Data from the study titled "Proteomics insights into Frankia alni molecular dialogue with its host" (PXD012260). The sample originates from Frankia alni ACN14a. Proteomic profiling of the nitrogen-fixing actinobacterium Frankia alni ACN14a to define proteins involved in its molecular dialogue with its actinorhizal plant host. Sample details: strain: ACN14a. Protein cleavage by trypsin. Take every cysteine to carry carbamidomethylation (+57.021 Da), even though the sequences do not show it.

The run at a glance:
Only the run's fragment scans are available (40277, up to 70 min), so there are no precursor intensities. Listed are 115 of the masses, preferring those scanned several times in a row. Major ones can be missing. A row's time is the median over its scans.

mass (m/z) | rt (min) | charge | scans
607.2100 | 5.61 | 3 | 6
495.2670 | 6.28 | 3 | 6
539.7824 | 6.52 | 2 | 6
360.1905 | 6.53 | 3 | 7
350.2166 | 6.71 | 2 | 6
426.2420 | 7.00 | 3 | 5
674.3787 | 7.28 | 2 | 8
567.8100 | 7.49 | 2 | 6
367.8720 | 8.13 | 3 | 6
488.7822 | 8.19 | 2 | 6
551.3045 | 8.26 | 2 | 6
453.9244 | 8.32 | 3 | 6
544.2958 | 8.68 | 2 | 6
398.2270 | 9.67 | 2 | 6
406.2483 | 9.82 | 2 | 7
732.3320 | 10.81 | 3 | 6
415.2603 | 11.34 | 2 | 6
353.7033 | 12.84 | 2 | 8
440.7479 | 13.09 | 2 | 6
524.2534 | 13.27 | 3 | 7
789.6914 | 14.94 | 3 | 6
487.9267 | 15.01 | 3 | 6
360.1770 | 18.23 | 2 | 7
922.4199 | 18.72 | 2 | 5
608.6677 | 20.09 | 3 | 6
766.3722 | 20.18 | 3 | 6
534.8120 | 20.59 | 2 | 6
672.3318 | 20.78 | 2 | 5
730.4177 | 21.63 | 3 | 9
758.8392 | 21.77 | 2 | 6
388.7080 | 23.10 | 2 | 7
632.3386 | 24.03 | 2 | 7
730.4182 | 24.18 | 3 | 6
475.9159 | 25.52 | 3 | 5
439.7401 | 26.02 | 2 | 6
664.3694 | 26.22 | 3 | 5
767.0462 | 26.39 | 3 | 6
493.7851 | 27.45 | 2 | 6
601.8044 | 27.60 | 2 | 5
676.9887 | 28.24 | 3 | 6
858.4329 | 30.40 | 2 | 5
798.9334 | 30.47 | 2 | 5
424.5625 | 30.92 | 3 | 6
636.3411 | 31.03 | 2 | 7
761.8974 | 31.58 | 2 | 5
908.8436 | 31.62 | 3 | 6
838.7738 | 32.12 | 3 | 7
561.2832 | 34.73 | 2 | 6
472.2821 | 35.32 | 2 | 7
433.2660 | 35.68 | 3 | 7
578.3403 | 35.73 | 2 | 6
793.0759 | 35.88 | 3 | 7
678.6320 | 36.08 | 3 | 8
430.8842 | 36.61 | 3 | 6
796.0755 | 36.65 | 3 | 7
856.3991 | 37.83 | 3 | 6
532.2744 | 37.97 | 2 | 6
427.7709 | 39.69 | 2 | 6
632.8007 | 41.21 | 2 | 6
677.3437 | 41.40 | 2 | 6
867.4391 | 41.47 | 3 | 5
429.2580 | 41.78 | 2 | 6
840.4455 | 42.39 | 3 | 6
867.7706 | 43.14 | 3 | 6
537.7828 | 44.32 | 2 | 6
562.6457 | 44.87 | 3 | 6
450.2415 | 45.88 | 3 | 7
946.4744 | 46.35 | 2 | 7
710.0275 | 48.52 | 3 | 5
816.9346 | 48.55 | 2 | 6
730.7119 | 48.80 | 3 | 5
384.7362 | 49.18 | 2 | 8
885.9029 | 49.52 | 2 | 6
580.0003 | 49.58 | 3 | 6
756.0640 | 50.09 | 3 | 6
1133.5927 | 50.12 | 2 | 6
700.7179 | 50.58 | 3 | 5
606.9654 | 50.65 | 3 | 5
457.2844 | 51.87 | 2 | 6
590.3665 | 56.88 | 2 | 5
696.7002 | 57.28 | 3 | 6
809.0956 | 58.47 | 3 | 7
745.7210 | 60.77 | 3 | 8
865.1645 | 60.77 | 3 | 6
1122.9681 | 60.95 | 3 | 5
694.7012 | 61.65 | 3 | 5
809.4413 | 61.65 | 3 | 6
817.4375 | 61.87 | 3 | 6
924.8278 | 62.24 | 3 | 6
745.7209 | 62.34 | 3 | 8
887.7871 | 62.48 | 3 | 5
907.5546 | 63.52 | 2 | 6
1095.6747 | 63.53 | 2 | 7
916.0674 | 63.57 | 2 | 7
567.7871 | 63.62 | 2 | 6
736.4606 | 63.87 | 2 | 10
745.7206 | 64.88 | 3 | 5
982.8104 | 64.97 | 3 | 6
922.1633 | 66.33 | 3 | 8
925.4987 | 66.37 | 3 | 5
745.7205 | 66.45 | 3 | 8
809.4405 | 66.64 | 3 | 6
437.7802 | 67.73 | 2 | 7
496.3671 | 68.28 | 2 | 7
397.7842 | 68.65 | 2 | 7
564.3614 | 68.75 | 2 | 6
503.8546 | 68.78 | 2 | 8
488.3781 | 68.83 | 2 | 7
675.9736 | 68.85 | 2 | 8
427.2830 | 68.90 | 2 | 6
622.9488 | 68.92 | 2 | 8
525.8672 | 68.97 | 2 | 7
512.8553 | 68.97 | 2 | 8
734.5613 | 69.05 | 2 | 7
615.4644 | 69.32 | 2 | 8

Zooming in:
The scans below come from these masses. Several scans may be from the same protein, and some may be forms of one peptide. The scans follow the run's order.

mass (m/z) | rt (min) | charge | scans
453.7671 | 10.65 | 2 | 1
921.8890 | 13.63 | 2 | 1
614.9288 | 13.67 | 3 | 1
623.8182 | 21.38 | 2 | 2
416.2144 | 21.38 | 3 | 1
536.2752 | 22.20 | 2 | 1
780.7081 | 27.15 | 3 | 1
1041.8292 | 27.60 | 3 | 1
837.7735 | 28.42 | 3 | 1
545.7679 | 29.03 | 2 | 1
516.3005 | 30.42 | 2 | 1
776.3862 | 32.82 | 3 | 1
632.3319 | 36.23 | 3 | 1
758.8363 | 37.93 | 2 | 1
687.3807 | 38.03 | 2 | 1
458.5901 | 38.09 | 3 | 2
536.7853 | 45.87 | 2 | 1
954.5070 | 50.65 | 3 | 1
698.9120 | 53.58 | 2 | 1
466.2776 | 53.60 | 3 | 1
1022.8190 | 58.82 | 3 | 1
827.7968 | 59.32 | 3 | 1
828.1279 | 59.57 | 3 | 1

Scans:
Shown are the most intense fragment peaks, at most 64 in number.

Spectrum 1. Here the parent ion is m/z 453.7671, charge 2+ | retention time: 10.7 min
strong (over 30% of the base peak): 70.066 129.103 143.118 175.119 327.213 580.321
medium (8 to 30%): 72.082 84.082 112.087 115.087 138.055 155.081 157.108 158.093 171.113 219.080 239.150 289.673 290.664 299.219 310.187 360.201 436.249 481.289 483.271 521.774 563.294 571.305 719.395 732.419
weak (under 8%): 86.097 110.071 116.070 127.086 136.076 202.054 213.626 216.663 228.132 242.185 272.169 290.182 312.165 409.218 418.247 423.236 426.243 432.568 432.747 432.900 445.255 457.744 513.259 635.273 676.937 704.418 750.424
Top candidate: AVRPGPPGR
Match confidence: very high
Protein: ANTAR domain-containing protein (FRAAL6040, Q0RD10)
Fragment ions: [(580.321, "y6"), (327.213, "b3"), (175.119, "y1"), (70.066, "imm. P"), (143.118, "a2"), (112.087, "imm. R-NH3"), (290.664, "y6++"), (171.113, "b2"), (360.201, "y7-NH3++"), (72.082, "imm. V"), (481.289, "b5"), (732.419, "b8"), (719.395, "y7-NH3"), (155.081, "internal PG"), (158.093, "y1-NH3"), (299.219, "a3"), (310.187, "b3-NH3"), (563.294, "y6-NH3"), (483.271, "y5"), (157.108, "y1-H2O"), (289.673, "b6++"), (426.243, "y4"), (445.255, "precursor-NH3++"), (312.165, "y3-NH3"), (704.418, "a8"), (213.626, "y4++"), (418.247, "y8++"), (409.218, "y4-NH3"), (127.086, "internal PG-CO")]

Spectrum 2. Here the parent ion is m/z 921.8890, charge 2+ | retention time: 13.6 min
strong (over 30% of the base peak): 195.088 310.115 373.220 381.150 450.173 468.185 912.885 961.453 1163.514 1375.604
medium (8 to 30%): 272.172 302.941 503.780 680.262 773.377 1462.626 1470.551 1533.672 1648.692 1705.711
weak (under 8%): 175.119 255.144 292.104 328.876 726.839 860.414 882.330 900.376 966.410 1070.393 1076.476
Top candidate: HGDASPDSDTSPSTDTPR
Match confidence: very high
Protein: ANTAR domain-containing protein (FRAAL6040, Q0RD10)
Fragment ions: [(1375.604, "y13"), (468.185, "b5"), (373.220, "y3"), (195.088, "b2"), (1163.514, "y11"), (310.115, "b3"), (912.885, "precursor-H2O++"), (961.453, "y9"), (450.173, "b5-H2O"), (381.150, "b4"), (773.377, "y7"), (1533.672, "y15"), (1462.626, "y14"), (1648.692, "y16"), (1705.711, "y17"), (680.262, "b7"), (1470.551, "b15"), (272.172, "y2"), (292.104, "b3-H2O"), (175.119, "y1"), (882.330, "b9"), (255.144, "y2-NH3"), (860.414, "y8"), (1070.393, "b11"), (1076.476, "y10")]

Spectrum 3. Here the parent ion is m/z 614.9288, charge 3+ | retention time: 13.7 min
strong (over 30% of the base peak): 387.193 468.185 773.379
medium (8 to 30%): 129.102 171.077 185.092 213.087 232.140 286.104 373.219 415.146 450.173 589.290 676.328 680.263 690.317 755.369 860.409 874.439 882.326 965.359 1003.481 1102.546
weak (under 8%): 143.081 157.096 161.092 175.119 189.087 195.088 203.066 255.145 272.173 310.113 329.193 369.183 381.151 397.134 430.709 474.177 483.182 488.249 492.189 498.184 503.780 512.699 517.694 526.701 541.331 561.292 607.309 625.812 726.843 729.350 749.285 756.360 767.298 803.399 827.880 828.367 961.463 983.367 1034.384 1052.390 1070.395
The same neutral mass as scan 2, at another charge and at about the same time. Shared peaks include scan 2's b9, b11, y1, y2, y3, y7, y8 and y9.
Top candidate: HGDASPDSDTSPSTDTPR
Match confidence: very high
Protein: ANTAR domain-containing protein (FRAAL6040, Q0RD10)
Fragment ions: [(773.379, "y7"), (468.185, "b5"), (387.193, "y7++"), (676.328, "y6"), (882.326, "b9"), (680.263, "b7"), (450.173, "b5-H2O"), (860.409, "y8"), (373.219, "y3"), (589.290, "y5"), (171.077, "internal TS-H2O"), (965.359, "b10-H2O"), (213.087, "internal PD"), (755.369, "y7-H2O"), (415.146, "internal PDSD"), (185.092, "internal SP"), (1052.390, "b11-H2O"), (961.463, "y9"), (272.173, "y2"), (767.298, "b8"), (175.119, "y1"), (157.096, "internal SP-CO"), (483.182, "b10-H2O++"), (195.088, "b2"), (381.151, "b4"), (488.249, "y4"), (1070.395, "b11"), (526.701, "b11-H2O++"), (749.285, "b8-H2O"), (492.189, "b10++"), (983.367, "b10"), (430.709, "y8++"), (310.113, "b3"), (161.092, "internal TS-CO"), (189.087, "internal TS"), (203.066, "internal DS"), (255.145, "y2-NH3"), (756.360, "y7-NH3")]

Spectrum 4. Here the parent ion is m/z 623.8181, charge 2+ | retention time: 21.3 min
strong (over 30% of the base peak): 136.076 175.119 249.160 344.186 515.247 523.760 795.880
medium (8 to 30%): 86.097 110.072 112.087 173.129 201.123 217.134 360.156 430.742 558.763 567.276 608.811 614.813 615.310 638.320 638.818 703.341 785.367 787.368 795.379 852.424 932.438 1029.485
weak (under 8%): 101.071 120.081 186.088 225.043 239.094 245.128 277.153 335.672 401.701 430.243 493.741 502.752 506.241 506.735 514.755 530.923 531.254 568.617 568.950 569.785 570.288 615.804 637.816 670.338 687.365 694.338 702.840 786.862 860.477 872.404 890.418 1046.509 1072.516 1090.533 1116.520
Top candidate: ISPFDNQNRR
Match confidence: very high
Protein: Peptide chain release factor 2 (prfB, Q0RR11)
Fragment ions: [(344.186, "y5++"), (523.760, "y8++"), (515.247, "y8-NH3++"), (175.119, "y1"), (567.276, "y9++"), (86.097, "imm. L/I"), (615.310, "precursor-NH3++"), (614.813, "precursor-H2O++"), (173.129, "a2"), (558.763, "y9-NH3++"), (1029.485, "y8-NH3"), (785.367, "y6-NH3"), (112.087, "imm. R-NH3"), (201.123, "b2"), (932.438, "y7-NH3"), (360.156, "internal PFD"), (217.134, "internal PF-CO"), (670.338, "y5-NH3"), (687.365, "y5"), (335.672, "y5-NH3++"), (1072.516, "b9"), (401.701, "y6++"), (245.128, "internal PF"), (1116.520, "y9-NH3"), (101.071, "imm. Q"), (1046.509, "y8"), (514.755, "y8-H2O++"), (120.081, "imm. F")]

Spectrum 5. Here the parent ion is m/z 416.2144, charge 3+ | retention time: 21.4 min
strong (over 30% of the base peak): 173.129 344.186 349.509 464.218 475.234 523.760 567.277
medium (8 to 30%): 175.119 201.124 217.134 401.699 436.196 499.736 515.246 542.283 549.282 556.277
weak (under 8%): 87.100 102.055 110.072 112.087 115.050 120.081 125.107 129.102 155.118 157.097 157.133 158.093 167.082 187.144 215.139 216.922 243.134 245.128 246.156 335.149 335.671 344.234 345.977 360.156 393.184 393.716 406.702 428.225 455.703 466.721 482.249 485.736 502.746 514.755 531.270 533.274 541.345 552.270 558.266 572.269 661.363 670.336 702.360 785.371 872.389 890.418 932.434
Same neutral mass as scan 4, at another charge and at about the same time. Shared peaks include scan 4's b2, y1, y5++, y6++, y8++ and y9++.
Top candidate: ISPFDNQNRR
Match confidence: very high
Protein: Peptide chain release factor 2 (prfB, Q0RR11)
Fragment ions: [(523.760, "y8++"), (475.234, "y7++"), (344.186, "y5++"), (567.277, "y9++"), (173.129, "a2"), (349.509, "y8+++"), (175.119, "y1"), (201.124, "b2"), (401.699, "y6++"), (217.134, "internal PF-CO"), (515.246, "y8-NH3++"), (785.371, "y6-NH3"), (120.081, "imm. F"), (932.434, "y7-NH3"), (112.087, "imm. R-NH3"), (245.128, "internal PF"), (670.336, "y5-NH3"), (466.721, "y7-NH3++"), (335.671, "y5-NH3++"), (558.266, "y9-H2O++"), (393.184, "y6-NH3++"), (158.093, "y1-NH3"), (360.156, "internal PFD"), (514.755, "y8-H2O++")]

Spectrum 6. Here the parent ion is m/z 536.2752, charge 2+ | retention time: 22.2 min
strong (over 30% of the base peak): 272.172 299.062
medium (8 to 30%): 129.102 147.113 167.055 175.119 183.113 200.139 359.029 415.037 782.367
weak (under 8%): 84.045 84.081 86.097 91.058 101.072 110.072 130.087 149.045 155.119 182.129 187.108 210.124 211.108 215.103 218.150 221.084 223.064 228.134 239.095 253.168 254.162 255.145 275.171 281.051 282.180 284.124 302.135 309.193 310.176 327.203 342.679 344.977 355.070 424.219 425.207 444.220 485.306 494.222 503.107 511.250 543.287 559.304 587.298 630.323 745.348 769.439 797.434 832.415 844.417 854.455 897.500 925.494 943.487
Top candidate: QVVDSVGDPR
Match confidence: very high
Protein: ANTAR domain-containing protein (FRAAL6040, Q0RD10)
Fragment ions: [(272.172, "y2"), (200.139, "a2"), (175.119, "y1"), (782.367, "b8-H2O"), (228.134, "b2"), (745.348, "y7"), (210.124, "b2-H2O"), (844.417, "y8"), (630.323, "y6"), (215.103, "internal VD"), (424.219, "b4-H2O"), (284.124, "internal VDS-H2O"), (310.176, "b3-NH3"), (444.220, "y4"), (101.072, "a1"), (255.145, "y2-NH3"), (309.193, "b3-H2O"), (543.287, "y5"), (211.108, "b2-NH3"), (511.250, "b5-H2O"), (302.135, "internal VDS"), (84.045, "imm. Q-NH3"), (425.207, "b4-NH3"), (254.162, "y2-H2O"), (187.108, "internal SV"), (327.203, "b3"), (943.487, "y9")]
Another precursor seems to contribute: LREGMPIGAK (2+, m/z 536.30): y1 147.113, y2 218.150, y3 275.171, y5 485.306, b5 587.298, b7 797.434, b8 854.455, b9 925.494

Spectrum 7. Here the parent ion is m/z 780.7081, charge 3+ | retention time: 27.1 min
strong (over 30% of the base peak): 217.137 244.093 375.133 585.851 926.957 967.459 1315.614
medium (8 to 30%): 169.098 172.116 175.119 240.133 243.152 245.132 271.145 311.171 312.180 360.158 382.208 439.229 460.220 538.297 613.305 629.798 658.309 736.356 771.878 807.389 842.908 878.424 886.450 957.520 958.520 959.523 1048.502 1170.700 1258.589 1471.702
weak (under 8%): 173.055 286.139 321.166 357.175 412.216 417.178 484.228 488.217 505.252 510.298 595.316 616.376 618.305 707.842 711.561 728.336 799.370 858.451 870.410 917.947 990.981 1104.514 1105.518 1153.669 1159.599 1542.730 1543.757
Top candidate: MIDGAPAAAAGVGPGHPAADTAEHR
Match confidence: very high
Protein: ANTAR domain-containing protein (FRAAL6040, Q0RD10)
Fragment ions: [(926.957, "y20++"), (967.459, "y9"), (217.137, "a2"), (244.093, "internal DGA"), (1315.614, "y13"), (312.180, "y2"), (613.305, "y5"), (1048.502, "y23++"), (1258.589, "y12"), (175.119, "y1"), (807.389, "y17++"), (842.908, "y18++"), (311.171, "internal APAA"), (736.356, "y15++"), (245.132, "b2"), (240.133, "internal APA"), (658.309, "y13++"), (460.220, "a5"), (1471.702, "y15"), (771.878, "y16++"), (439.229, "internal PAAAAG"), (169.098, "internal AP"), (382.208, "internal PAAAA"), (360.158, "b3"), (878.424, "y19++"), (629.798, "y12++"), (990.981, "y22++"), (1542.730, "y16"), (357.175, "internal IDGA"), (917.947, "y20-H2O++"), (799.370, "y7"), (870.410, "y8"), (488.217, "b5"), (1105.518, "y10 13C"), (286.139, "internal IDG"), (173.055, "internal DG"), (1104.514, "y10"), (417.178, "b4"), (484.228, "y9++"), (707.842, "y14++"), (728.336, "y6")]

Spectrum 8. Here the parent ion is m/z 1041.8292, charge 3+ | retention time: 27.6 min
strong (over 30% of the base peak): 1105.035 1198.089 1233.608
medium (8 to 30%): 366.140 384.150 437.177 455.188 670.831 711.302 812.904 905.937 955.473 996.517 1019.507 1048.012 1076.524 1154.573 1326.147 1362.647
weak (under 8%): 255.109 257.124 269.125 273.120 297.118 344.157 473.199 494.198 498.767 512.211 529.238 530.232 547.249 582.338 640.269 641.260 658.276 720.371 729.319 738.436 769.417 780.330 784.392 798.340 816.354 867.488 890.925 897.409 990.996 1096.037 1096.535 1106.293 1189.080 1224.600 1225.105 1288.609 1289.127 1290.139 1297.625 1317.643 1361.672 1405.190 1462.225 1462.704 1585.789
Top candidate: EAGGSAGQASVGGGGAVGEGGAVGATDEERPAPAAR
Match confidence: very high
Protein: ANTAR domain-containing protein (FRAAL6040, Q0RD10)
Fragment ions: [(1105.035, "y25++"), (1198.089, "y27++"), (1233.608, "y28++"), (1154.573, "y26++"), (905.937, "y19++"), (1326.147, "y30++"), (1076.524, "y24++"), (670.831, "y13++"), (812.904, "y17++"), (711.302, "b9-H2O"), (1048.012, "y23++"), (455.188, "b6-H2O"), (996.517, "y9"), (1019.507, "y22++"), (955.473, "y20++"), (384.150, "b5-H2O"), (1361.672, "y31++"), (1297.625, "y29++"), (512.211, "b7-H2O"), (658.276, "b8"), (640.269, "b8-H2O"), (1096.535, "y25-NH3++"), (582.338, "y6"), (297.118, "b4-H2O"), (1317.643, "y30-NH3++"), (990.996, "y21++"), (720.371, "y14++"), (1225.105, "y28-NH3++"), (897.409, "b11-H2O"), (344.157, "internal SAGQ"), (729.319, "b9"), (1289.127, "y29-NH3++"), (498.767, "y9++"), (798.340, "b10-H2O"), (1189.080, "y27-H2O++"), (257.124, "internal AGQ"), (738.436, "y7"), (1462.225, "y34++"), (816.354, "b10"), (473.199, "b6"), (867.488, "y8"), (784.392, "y16++"), (1224.600, "y28-H2O++"), (273.120, "internal AGGS"), (641.260, "b8-NH3"), (1096.037, "y25-H2O++"), (1288.609, "y29-H2O++"), (1405.190, "y32++")]

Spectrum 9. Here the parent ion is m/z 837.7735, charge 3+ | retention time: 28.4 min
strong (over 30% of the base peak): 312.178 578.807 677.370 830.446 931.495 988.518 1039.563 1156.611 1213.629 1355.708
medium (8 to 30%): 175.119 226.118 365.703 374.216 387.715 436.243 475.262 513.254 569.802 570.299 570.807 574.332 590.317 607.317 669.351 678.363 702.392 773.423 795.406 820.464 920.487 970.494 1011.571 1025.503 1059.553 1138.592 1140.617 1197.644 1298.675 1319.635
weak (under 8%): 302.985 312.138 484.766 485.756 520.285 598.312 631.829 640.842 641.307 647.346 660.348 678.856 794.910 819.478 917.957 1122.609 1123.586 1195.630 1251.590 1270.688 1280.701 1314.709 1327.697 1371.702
Top candidate: AGPPRPTPPPATGTGPAGTGAQVTGAAR
Match confidence: very high
Protein: ANTAR domain-containing protein (FRAAL6040, Q0RD10)
Fragment ions: [(988.518, "y11"), (1156.611, "y13"), (830.446, "y9"), (578.807, "y13++"), (931.495, "y10"), (1355.708, "b15"), (1213.629, "y14"), (1039.563, "b11"), (677.370, "b7"), (678.363, "b15++"), (475.262, "y5"), (1140.617, "b12"), (175.119, "y1"), (702.392, "y7"), (1197.644, "b13"), (1059.553, "y12"), (1298.675, "b14"), (607.317, "y14++"), (669.351, "b15-H2O++"), (773.423, "y8"), (436.243, "b9++"), (570.807, "b12++"), (574.332, "y6"), (1138.592, "y13-H2O"), (226.118, "b3"), (387.715, "b8++"), (570.299, "y13-NH3++"), (374.216, "y4"), (569.802, "y13-H2O++"), (970.494, "y11-H2O"), (590.317, "b13-H2O++"), (1011.571, "a11"), (917.957, "y21++"), (660.348, "b7-NH3"), (598.312, "y14-H2O++"), (1371.702, "y16"), (1195.630, "y14-H2O"), (1122.609, "b12-H2O"), (1270.688, "a14"), (485.756, "y11-H2O++"), (1123.586, "b12-NH3"), (640.842, "b14-H2O++"), (520.285, "b11++"), (484.766, "b10++")]

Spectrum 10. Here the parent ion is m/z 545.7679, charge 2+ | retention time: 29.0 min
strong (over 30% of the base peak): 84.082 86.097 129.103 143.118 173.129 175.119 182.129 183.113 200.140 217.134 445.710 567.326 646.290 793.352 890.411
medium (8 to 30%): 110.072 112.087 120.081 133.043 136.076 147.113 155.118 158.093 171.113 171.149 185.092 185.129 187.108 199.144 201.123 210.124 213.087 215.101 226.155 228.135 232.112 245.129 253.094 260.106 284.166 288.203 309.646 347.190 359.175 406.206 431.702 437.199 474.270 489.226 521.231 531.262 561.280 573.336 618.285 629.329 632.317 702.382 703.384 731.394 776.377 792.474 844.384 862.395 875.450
Compared with scan 5, the neutral mass is about 156.10 Da lighter. The peaks in common include that scan's b2 and y1. Moved by the same mass, divided by the ion's charge: scan 5's y8++ to 445.710 (y7++ here), y9++ to 489.226 (y8++ here).
Top candidate: ISPFDNQNR
Match confidence: very high
Protein: Peptide chain release factor 2 (prfB, Q0RR11)
Fragment ions: [(445.710, "y7++"), (86.097, "imm. L/I"), (175.119, "y1"), (646.290, "y5"), (793.352, "y6"), (183.113, "b2-H2O"), (173.129, "a2"), (890.411, "y7"), (531.262, "y4"), (201.123, "b2"), (120.081, "imm. F"), (158.093, "y1-NH3"), (489.226, "y8++"), (437.199, "y7-NH3++"), (112.087, "imm. R-NH3")]

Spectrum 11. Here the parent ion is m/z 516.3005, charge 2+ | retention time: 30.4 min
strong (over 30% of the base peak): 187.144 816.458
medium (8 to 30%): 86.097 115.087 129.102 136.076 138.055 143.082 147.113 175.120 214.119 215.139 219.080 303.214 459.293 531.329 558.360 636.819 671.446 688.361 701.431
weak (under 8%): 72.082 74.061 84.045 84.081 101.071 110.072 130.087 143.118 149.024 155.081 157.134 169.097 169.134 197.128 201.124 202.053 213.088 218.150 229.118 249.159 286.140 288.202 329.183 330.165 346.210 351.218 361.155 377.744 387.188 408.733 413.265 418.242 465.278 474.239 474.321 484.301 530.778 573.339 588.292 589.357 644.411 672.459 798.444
Top candidate: AAAM(ox)IVLQAK
Match confidence: very high
Protein: Peptide chain release factor 2 (prfB, Q0RR11)
Fragment ions: [(86.097, "imm. L/I"), (143.082, "b2"), (671.446, "y6"), (558.360, "y5"), (115.087, "a2"), (129.102, "y1-H2O"), (214.119, "b3"), (147.113, "y1"), (459.293, "y4"), (101.071, "imm. Q"), (84.081, "imm. K-NH3"), (72.082, "imm. V"), (130.087, "y1-NH3"), (361.155, "b4"), (218.150, "y2"), (346.210, "y3"), (329.183, "y3-NH3"), (474.239, "b5"), (84.045, "imm. Q-NH3"), (201.124, "y2-NH3"), (484.301, "precursor-CH4SO++")]
Another precursor seems to contribute: TLDGLIDRK (2+, m/z 515.80): b2 215.139, y2 303.214, b3 330.165, b4 387.188, y3 418.242, y4 531.329, y5 644.411, y6 701.431, y7 816.458

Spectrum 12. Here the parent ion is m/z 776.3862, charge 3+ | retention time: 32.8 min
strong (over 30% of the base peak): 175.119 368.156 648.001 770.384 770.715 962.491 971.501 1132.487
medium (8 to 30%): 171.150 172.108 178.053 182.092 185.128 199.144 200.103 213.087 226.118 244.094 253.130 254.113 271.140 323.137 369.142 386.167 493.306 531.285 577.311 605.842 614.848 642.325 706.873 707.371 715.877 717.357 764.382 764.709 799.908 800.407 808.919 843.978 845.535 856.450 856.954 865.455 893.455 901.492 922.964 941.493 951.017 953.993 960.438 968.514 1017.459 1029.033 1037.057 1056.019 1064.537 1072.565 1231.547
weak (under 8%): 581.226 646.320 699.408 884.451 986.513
Top candidate: QAADPDLWSDQDRAQVVTRR
Match confidence: very high
Protein: Peptide chain release factor 2 (prfB, Q0RR11)
Fragment ions: [(770.715, "precursor-NH3+++"), (971.501, "y16++"), (368.156, "b4-H2O"), (175.119, "y1"), (770.384, "precursor-H2O+++"), (962.491, "y16-H2O++"), (865.455, "y14++"), (614.848, "y10++"), (200.103, "b2"), (715.877, "y12++"), (808.919, "y13++"), (493.306, "y8++"), (172.108, "a2"), (1064.537, "y18++"), (213.087, "internal DP"), (800.407, "y13-NH3++"), (171.150, "internal VV-CO"), (369.142, "b4-NH3"), (856.954, "y14-NH3++"), (707.371, "y12-NH3++"), (254.113, "b3-NH3"), (199.144, "internal VV"), (1056.019, "y18-NH3++"), (253.130, "b3-H2O"), (799.908, "y13-H2O++"), (182.092, "b2-H2O"), (856.450, "y14-H2O++"), (922.964, "y15++"), (605.842, "y10-H2O++"), (706.873, "y12-H2O++"), (386.167, "b4"), (244.094, "internal DQ"), (271.140, "b3"), (581.226, "b6-NH3")]

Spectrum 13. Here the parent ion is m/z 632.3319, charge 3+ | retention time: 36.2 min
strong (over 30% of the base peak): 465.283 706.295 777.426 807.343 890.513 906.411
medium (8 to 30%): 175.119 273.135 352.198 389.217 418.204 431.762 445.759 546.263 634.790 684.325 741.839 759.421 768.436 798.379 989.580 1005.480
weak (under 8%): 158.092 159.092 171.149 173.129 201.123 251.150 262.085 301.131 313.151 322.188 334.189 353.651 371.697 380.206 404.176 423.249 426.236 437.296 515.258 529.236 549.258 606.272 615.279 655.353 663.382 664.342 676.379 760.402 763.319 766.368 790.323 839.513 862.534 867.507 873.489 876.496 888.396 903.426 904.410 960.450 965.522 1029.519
Top candidate: ITHLPTNIVVTCQNER
Match confidence: very high
Protein: Peptide chain release factor 2 (prfB, Q0RR11)
Fragment ions: [(906.411, "y7"), (807.343, "y6"), (777.426, "b7"), (890.513, "b8"), (706.295, "y5"), (465.283, "b4"), (1005.480, "y8"), (352.198, "b3"), (175.119, "y1"), (546.263, "y4"), (445.759, "b8++"), (989.580, "b9"), (389.217, "b7++"), (418.204, "y3"), (759.421, "b7-H2O"), (426.236, "internal LPTN"), (404.176, "y6++"), (790.323, "y6-NH3"), (251.150, "internal HL"), (888.396, "y7-H2O"), (334.189, "b3-H2O"), (353.651, "y5++"), (529.236, "y4-NH3"), (760.402, "b7-NH3"), (201.123, "internal VT"), (173.129, "internal VT-CO"), (663.382, "b6"), (262.085, "internal TC"), (313.151, "internal PTN"), (158.092, "y1-NH3"), (873.489, "b8-NH3")]

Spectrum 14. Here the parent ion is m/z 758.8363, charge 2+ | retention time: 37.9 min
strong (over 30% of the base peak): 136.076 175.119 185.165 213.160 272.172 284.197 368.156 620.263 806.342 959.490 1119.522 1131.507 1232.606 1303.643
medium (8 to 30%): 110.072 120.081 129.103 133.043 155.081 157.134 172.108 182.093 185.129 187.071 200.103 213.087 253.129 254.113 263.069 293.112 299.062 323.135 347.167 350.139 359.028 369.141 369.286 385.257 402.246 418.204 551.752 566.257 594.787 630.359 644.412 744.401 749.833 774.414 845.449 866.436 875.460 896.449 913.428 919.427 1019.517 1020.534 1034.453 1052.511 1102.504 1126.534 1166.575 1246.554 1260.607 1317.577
Against scan 12, the neutral mass is about 810.48 Da lighter. Recurring here: scan 12's b2 and y1. Moved by the same mass, divided by the ion's charge: that scan's y16++ to 566.257 (y9++ here).
Top candidate: QAADPDLWSDQDR
Match confidence: very high
Protein: Peptide chain release factor 2 (prfB, Q0RR11)
Fragment ions: [(1131.507, "y9"), (175.119, "y1"), (368.156, "b4-H2O"), (806.342, "y6"), (620.263, "y5"), (919.427, "y7"), (418.204, "y3"), (200.103, "b2"), (749.833, "precursor-H2O++"), (172.108, "a2"), (566.257, "y9++"), (369.141, "b4-NH3"), (1034.453, "y8"), (1317.577, "y11"), (254.113, "b3-NH3"), (182.093, "b2-H2O"), (253.129, "b3-H2O")]
Another precursor seems to contribute: VLAICNTNGSTIPR (2+, m/z 758.41): b2 213.160, y2 272.172, b3 284.197, y3 385.257, y6 630.359, y7 744.401, y8 845.449, y9 959.490, y10 1119.522, y11 1232.606, y12 1303.643

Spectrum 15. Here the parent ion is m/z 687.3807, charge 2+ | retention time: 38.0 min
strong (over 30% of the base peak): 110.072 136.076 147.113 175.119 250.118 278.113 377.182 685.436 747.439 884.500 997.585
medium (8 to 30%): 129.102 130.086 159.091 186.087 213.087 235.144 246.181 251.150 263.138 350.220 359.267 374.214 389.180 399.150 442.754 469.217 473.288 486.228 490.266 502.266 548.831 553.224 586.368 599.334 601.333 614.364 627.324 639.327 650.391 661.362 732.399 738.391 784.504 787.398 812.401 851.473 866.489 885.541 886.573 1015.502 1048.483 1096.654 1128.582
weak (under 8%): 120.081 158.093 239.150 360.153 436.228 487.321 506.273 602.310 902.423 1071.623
Top candidate: NYVLHPYQLVK
Match confidence: very high
Protein: Peptide chain release factor 2 (prfB, Q0RR11)
Fragment ions: [(747.439, "y6"), (278.113, "b2"), (250.118, "a2"), (377.182, "b3"), (136.076, "imm. Y"), (110.072, "imm. H"), (147.113, "y1"), (884.500, "y7"), (997.585, "y8"), (235.144, "internal YV-CO"), (389.180, "internal PYQ"), (502.266, "internal PYQL"), (627.324, "b5"), (130.086, "y1-NH3"), (129.102, "y1-H2O"), (1015.502, "b8"), (1096.654, "y9"), (246.181, "y2"), (1128.582, "b9"), (601.333, "internal PYQLV"), (442.754, "y7++"), (251.150, "internal LH"), (599.334, "a5"), (650.391, "y5"), (263.138, "internal YV"), (490.266, "b4"), (350.220, "internal VLH"), (359.267, "y3"), (548.831, "y9++"), (360.153, "b3-NH3"), (487.321, "y4")]

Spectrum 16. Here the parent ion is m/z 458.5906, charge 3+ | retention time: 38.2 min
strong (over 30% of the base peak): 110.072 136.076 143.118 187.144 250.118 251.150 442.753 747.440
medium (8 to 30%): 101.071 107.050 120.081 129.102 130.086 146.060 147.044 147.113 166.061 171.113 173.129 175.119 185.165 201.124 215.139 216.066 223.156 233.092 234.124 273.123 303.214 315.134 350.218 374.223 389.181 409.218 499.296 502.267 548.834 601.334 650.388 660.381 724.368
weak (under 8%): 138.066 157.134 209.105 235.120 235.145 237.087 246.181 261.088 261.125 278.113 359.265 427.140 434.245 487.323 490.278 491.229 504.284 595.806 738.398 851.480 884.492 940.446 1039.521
Same neutral mass as scan 15, in a different charge state and at about the same time. Shared peaks include that scan's y2, y3, y4, y5, y6, y7, y7++ and y9++.
Top candidate: NYVLHPYQLVK
Match confidence: very high
Protein: Peptide chain release factor 2 (prfB, Q0RR11)
Fragment ions: [(747.440, "y6"), (110.072, "imm. H"), (251.150, "internal LH"), (250.118, "a2"), (136.076, "imm. Y"), (442.753, "y7++"), (147.113, "y1"), (350.218, "internal VLH"), (389.181, "internal PYQ"), (130.086, "y1-NH3"), (129.102, "y1-H2O"), (502.267, "internal PYQL"), (223.156, "internal LH-CO"), (374.223, "y6++"), (499.296, "y8++"), (601.334, "internal PYQLV"), (548.834, "y9++"), (101.071, "imm. Q"), (650.388, "y5"), (246.181, "y2"), (487.323, "y4"), (884.492, "y7"), (278.113, "b2"), (359.265, "y3"), (261.088, "b2-NH3"), (261.125, "internal PY"), (504.284, "internal YQLV"), (235.120, "internal HP")]

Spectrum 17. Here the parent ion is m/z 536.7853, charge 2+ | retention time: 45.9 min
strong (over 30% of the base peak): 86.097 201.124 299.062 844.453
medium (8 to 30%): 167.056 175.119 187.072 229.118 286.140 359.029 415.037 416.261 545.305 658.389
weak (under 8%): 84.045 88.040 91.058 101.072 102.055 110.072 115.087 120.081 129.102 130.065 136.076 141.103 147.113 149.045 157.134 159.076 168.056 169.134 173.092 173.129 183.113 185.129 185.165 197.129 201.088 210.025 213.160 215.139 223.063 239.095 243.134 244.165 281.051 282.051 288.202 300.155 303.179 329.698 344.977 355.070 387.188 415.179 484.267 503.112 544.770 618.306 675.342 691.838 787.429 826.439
Top candidate: DLGEIEQLR
Match confidence: very high
Protein: ANTAR domain-containing protein (FRAAL6040, Q0RD10)
Fragment ions: [(201.124, "a2"), (844.453, "y7"), (86.097, "imm. L/I"), (658.389, "y5"), (229.118, "b2"), (545.305, "y4"), (175.119, "y1"), (286.140, "b3"), (187.072, "internal GE"), (416.261, "y3"), (787.429, "y6"), (102.055, "imm. E"), (288.202, "y2"), (300.155, "internal LGE"), (415.179, "b4"), (159.076, "internal GE-CO"), (88.040, "a1"), (84.045, "imm. E-H2O"), (101.072, "imm. Q"), (826.439, "y7-H2O"), (243.134, "internal EI"), (329.698, "y5++"), (387.188, "a4"), (215.139, "internal EI-CO")]

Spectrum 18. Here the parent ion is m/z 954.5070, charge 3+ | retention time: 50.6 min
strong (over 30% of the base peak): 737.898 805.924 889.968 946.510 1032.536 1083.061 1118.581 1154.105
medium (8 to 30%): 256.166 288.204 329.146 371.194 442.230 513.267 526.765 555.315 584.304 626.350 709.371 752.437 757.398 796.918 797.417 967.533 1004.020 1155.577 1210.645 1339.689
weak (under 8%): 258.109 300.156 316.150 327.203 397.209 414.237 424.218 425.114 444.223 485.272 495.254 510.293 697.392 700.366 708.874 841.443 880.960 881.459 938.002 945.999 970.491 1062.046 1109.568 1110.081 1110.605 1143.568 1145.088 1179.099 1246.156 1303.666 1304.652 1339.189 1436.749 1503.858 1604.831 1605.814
Top candidate: AIADALAATGDIPAPPPPAVSPNGPRPGDR
Match confidence: high
Protein: ANTAR domain-containing protein (FRAAL6040, Q0RD10)
Fragment ions: [(889.968, "y18++"), (946.510, "y19++"), (805.924, "y16++"), (1154.105, "y24++"), (1118.581, "y23++"), (1083.061, "y22++"), (1032.536, "y21++"), (797.417, "y16-NH3++"), (442.230, "b5"), (796.918, "y16-H2O++"), (1339.689, "y28++ 13C"), (1210.645, "y25++"), (555.315, "b6"), (371.194, "b4"), (626.350, "b7"), (757.398, "y15++"), (1004.020, "y20++"), (526.765, "y10++"), (709.371, "y14++ 13C"), (256.166, "b3"), (881.459, "y18-NH3++"), (1339.189, "y28++"), (258.109, "internal ADA"), (708.874, "y14++"), (1145.088, "y24-H2O++"), (697.392, "b8"), (424.218, "b5-H2O"), (444.223, "y4"), (880.960, "y18-H2O++"), (970.491, "b11"), (414.237, "a5"), (841.443, "y17++"), (1303.666, "y27++"), (1109.568, "y23-H2O++"), (938.002, "y19-NH3++"), (300.156, "internal IAD"), (327.203, "internal ALAA"), (397.209, "internal DIPA"), (1246.156, "y26++"), (700.366, "y14-NH3++")]

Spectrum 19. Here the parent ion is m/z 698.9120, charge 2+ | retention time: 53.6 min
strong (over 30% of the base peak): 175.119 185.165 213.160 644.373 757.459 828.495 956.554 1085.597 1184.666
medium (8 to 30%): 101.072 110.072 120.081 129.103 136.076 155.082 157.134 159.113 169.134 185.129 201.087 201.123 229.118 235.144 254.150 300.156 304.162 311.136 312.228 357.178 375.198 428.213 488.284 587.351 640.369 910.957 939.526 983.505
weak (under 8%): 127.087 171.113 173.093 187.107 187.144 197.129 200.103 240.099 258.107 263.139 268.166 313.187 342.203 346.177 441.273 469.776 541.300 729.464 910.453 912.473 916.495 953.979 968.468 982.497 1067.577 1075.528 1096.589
Top candidate: VIVEQAIGVLAER
Match confidence: very high
Protein: ANTAR domain-containing protein (FRAAL6040, Q0RD10)
Fragment ions: [(213.160, "b2"), (185.165, "a2"), (644.373, "y6"), (828.495, "y8"), (1085.597, "y10"), (1184.666, "y11"), (757.459, "y7"), (956.554, "y9"), (175.119, "y1"), (304.162, "y2"), (488.284, "y4"), (229.118, "internal VE"), (357.178, "internal VEQ"), (201.087, "internal AE"), (312.228, "b3"), (201.123, "internal VE-CO"), (587.351, "y5"), (428.213, "internal VEQA"), (375.198, "y3"), (101.072, "imm. Q"), (640.369, "b6"), (939.526, "y9-NH3"), (185.129, "internal AI"), (157.134, "internal AI-CO"), (469.776, "y9-H2O++"), (258.107, "internal EQ"), (1067.577, "y10-H2O"), (441.273, "b4"), (240.099, "internal EQ-H2O"), (342.203, "internal IVE"), (173.093, "internal AE-CO"), (313.187, "internal QAI"), (171.113, "internal IG"), (200.103, "internal QA")]

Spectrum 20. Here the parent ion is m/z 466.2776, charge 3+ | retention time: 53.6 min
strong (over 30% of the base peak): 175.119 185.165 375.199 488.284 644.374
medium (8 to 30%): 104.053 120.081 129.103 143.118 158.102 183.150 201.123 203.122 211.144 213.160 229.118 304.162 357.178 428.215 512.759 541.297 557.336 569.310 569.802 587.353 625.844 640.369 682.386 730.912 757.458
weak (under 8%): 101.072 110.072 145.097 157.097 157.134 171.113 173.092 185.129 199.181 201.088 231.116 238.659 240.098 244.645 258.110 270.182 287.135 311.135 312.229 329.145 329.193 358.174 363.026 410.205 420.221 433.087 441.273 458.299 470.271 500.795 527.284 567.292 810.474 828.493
The same neutral mass as scan 19, in a different charge state and at about the same time. Recurring here: scan 19's y1, y2, y3, y4, y5, y6, y7 and y8.
Top candidate: VIVEQAIGVLAER
Match confidence: very high
Protein: ANTAR domain-containing protein (FRAAL6040, Q0RD10)
Fragment ions: [(644.374, "y6"), (488.284, "y4"), (375.199, "y3"), (185.165, "a2"), (175.119, "y1"), (213.160, "b2"), (129.103, "internal GV-CO"), (640.369, "b6"), (757.458, "y7"), (357.178, "internal VEQ"), (587.353, "y5"), (428.215, "internal VEQA"), (229.118, "internal VE"), (201.123, "internal VE-CO"), (143.118, "internal IG-CO"), (304.162, "y2"), (828.493, "y8"), (441.273, "b4"), (244.645, "y4++"), (185.129, "internal AI"), (157.134, "internal AI-CO"), (312.229, "b3"), (358.174, "y3-NH3"), (201.088, "internal AE"), (173.092, "internal AE-CO"), (311.135, "internal EQA-H2O"), (270.182, "internal IGV"), (101.072, "imm. Q"), (470.271, "y4-H2O"), (329.145, "internal EQA"), (258.110, "internal EQ"), (287.135, "y2-NH3"), (171.113, "internal IG"), (157.097, "internal GV"), (240.098, "internal EQ-H2O"), (810.474, "b8")]

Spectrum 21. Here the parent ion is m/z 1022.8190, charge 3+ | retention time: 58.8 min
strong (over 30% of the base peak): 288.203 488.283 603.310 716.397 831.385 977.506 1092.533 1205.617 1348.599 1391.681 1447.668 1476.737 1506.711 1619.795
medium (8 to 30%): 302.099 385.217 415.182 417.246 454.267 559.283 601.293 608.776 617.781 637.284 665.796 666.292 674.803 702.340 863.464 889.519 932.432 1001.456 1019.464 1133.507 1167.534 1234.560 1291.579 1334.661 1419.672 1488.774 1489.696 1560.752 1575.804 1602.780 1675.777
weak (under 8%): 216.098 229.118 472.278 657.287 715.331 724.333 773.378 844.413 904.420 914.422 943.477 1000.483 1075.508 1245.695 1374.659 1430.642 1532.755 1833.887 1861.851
Top candidate: DLRTDTETSNTGGVLDGELDNFIDAEIR
Match confidence: very high
Protein: Peptide chain release factor 2 (prfB, Q0RR11)
Fragment ions: [(1092.533, "y9"), (1391.681, "y12"), (1506.711, "y13"), (603.310, "y5"), (1205.617, "y10"), (1348.599, "b13"), (977.506, "y8"), (488.283, "y4"), (716.397, "y6"), (1447.668, "b14"), (1619.795, "y14"), (288.203, "y2"), (831.385, "b7"), (1133.507, "b10"), (863.464, "y7"), (666.292, "b13-NH3++"), (932.432, "b8"), (1419.672, "y26++"), (1234.560, "b11"), (665.796, "b13-H2O++"), (1019.464, "b9"), (1560.752, "b15"), (1291.579, "b12"), (674.803, "b13++"), (417.246, "y3"), (1675.777, "b16"), (601.293, "b5"), (1334.661, "y11"), (617.781, "b11++"), (702.340, "b6"), (415.182, "internal LDGE"), (637.284, "b12-H2O++"), (1001.456, "b9-H2O"), (1602.780, "y14-NH3"), (385.217, "b3"), (302.099, "internal DGE"), (608.776, "b11-H2O++"), (216.098, "internal NT"), (715.331, "b14-H2O++"), (914.422, "b8-H2O"), (229.118, "b2"), (1075.508, "y9-NH3"), (1861.851, "b18"), (1374.659, "y12-NH3"), (1430.642, "b14-NH3"), (724.333, "b14++"), (1532.755, "a15")]

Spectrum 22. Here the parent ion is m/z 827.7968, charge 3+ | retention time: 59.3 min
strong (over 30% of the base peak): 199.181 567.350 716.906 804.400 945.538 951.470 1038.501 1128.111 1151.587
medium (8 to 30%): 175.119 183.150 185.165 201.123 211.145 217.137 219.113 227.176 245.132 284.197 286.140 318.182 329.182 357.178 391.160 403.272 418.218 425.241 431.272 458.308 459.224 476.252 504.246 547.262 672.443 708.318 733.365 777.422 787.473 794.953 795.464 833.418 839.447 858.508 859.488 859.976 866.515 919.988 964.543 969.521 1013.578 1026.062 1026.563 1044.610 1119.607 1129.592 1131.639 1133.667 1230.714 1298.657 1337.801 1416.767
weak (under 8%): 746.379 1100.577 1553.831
Top candidate: LLGFLVGLDHGEVSVSADTLALVR
Match confidence: very high
Protein: ANTAR domain-containing protein (FRAAL6040, Q0RD10)
Fragment ions: [(945.538, "y9"), (199.181, "a2"), (1128.111, "y22++"), (175.119, "y1"), (1131.639, "y11"), (227.176, "b2"), (672.443, "y6"), (969.521, "y19++"), (318.182, "internal LGF"), (919.988, "y18++"), (1026.563, "y20++ 13C"), (787.473, "y7"), (1416.767, "y14"), (858.508, "y8"), (284.197, "b3"), (403.272, "a4"), (1026.062, "y20++"), (458.308, "y4"), (1230.714, "y12"), (1044.610, "y10"), (777.422, "y15++"), (431.272, "b4"), (1119.607, "y22-NH3++"), (1553.831, "y15")]
Another precursor seems to contribute: LGDAFLSFASVEGWR (2+, m/z 827.91): b3 286.140, b4 357.178, y3 418.218, b5 504.246, y4 547.262, y6 733.365, y7 804.400, y8 951.470, y9 1038.501, y10 1151.587, y11 1298.657

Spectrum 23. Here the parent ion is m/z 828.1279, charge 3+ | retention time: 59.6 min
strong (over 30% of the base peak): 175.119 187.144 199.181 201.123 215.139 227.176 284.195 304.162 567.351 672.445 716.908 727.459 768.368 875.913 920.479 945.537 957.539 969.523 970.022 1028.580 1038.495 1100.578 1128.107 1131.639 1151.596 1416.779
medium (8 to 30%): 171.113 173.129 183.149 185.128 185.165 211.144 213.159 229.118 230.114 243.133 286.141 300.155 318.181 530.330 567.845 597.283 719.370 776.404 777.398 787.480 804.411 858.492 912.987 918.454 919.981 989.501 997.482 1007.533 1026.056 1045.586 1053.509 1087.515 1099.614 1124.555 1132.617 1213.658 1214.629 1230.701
Top candidate: LLGFLVGLDHGEVSVSADTLALVR via the M+1 peak
Match confidence: very high
Protein: ANTAR domain-containing protein (FRAAL6040, Q0RD10)
Fragment ions: [(199.181, "a2"), (175.119, "y1"), (945.537, "y9"), (1128.107, "y22++"), (227.176, "b2"), (1131.639, "y11"), (970.022, "y19++ 13C"), (1416.779, "y14"), (920.479, "y18++ 13C"), (672.445, "y6"), (284.195, "b3"), (969.523, "y19++"), (787.480, "y7"), (1213.658, "y12-NH3"), (318.181, "internal LGF"), (1099.614, "y21++"), (1026.056, "y20++"), (919.981, "y18++"), (858.492, "y8"), (286.141, "internal GLD"), (1230.701, "y12")]

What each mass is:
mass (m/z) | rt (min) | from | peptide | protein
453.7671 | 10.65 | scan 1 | AVRPGPPGR | ANTAR domain-containing protein (Q0RD10)
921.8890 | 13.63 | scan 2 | HGDASPDSDTSPSTDTPR | ANTAR domain-containing protein (Q0RD10)
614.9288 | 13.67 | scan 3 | HGDASPDSDTSPSTDTPR | ANTAR domain-containing protein (Q0RD10)
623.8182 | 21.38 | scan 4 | ISPFDNQNRR | prfB
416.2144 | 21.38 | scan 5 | ISPFDNQNRR | prfB
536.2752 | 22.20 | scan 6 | QVVDSVGDPR | ANTAR domain-containing protein (Q0RD10)
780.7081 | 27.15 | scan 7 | MIDGAPAAAAGVGPGHPAADTAEHR | ANTAR domain-containing protein (Q0RD10)
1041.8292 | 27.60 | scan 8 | EAGGSAGQASVGGGGAVGEGGAVGATDEERPAPAAR | ANTAR domain-containing protein (Q0RD10)
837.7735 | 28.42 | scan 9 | AGPPRPTPPPATGTGPAGTGAQVTGAAR | ANTAR domain-containing protein (Q0RD10)
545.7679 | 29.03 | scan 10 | ISPFDNQNR | prfB
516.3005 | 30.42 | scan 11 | AAAM(ox)IVLQAK | prfB
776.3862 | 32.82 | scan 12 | QAADPDLWSDQDRAQVVTRR | prfB
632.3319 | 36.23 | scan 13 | ITHLPTNIVVTCQNER | prfB
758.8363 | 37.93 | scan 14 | QAADPDLWSDQDR | prfB
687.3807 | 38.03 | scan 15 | NYVLHPYQLVK | prfB
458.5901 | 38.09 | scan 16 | NYVLHPYQLVK | prfB
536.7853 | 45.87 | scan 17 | DLGEIEQLR | ANTAR domain-containing protein (Q0RD10)
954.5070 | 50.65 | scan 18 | AIADALAATGDIPAPPPPAVSPNGPRPGDR | ANTAR domain-containing protein (Q0RD10)
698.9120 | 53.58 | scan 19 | VIVEQAIGVLAER | ANTAR domain-containing protein (Q0RD10)
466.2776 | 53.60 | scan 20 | VIVEQAIGVLAER | ANTAR domain-containing protein (Q0RD10)
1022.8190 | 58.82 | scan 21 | DLRTDTETSNTGGVLDGELDNFIDAEIR | prfB
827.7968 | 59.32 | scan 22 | LLGFLVGLDHGEVSVSADTLALVR | ANTAR domain-containing protein (Q0RD10)
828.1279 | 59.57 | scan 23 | LLGFLVGLDHGEVSVSADTLALVR via the M+1 peak | ANTAR domain-containing protein (Q0RD10)

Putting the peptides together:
- Scans 1, 2, 3, 6, 7, 8, 9, 17, 18, 19, 20, 22 and 23: 10 peptides of ANTAR domain-containing protein (FRAAL6040, Q0RD10). These scans cover residues 81-105, 124-177, 180-215, 261-278, 367-403, 466-474, 488-500 and 529-538 of its 583 residues.
- Scans 4, 5, 10, 11, 12, 13, 14, 15, 16 and 21: 8 peptides of Peptide chain release factor 2 (prfB, Q0RR11). These scans cover residues 41-60, 201-210, 260-275, 282-291 and 322-360 of its 369 residues.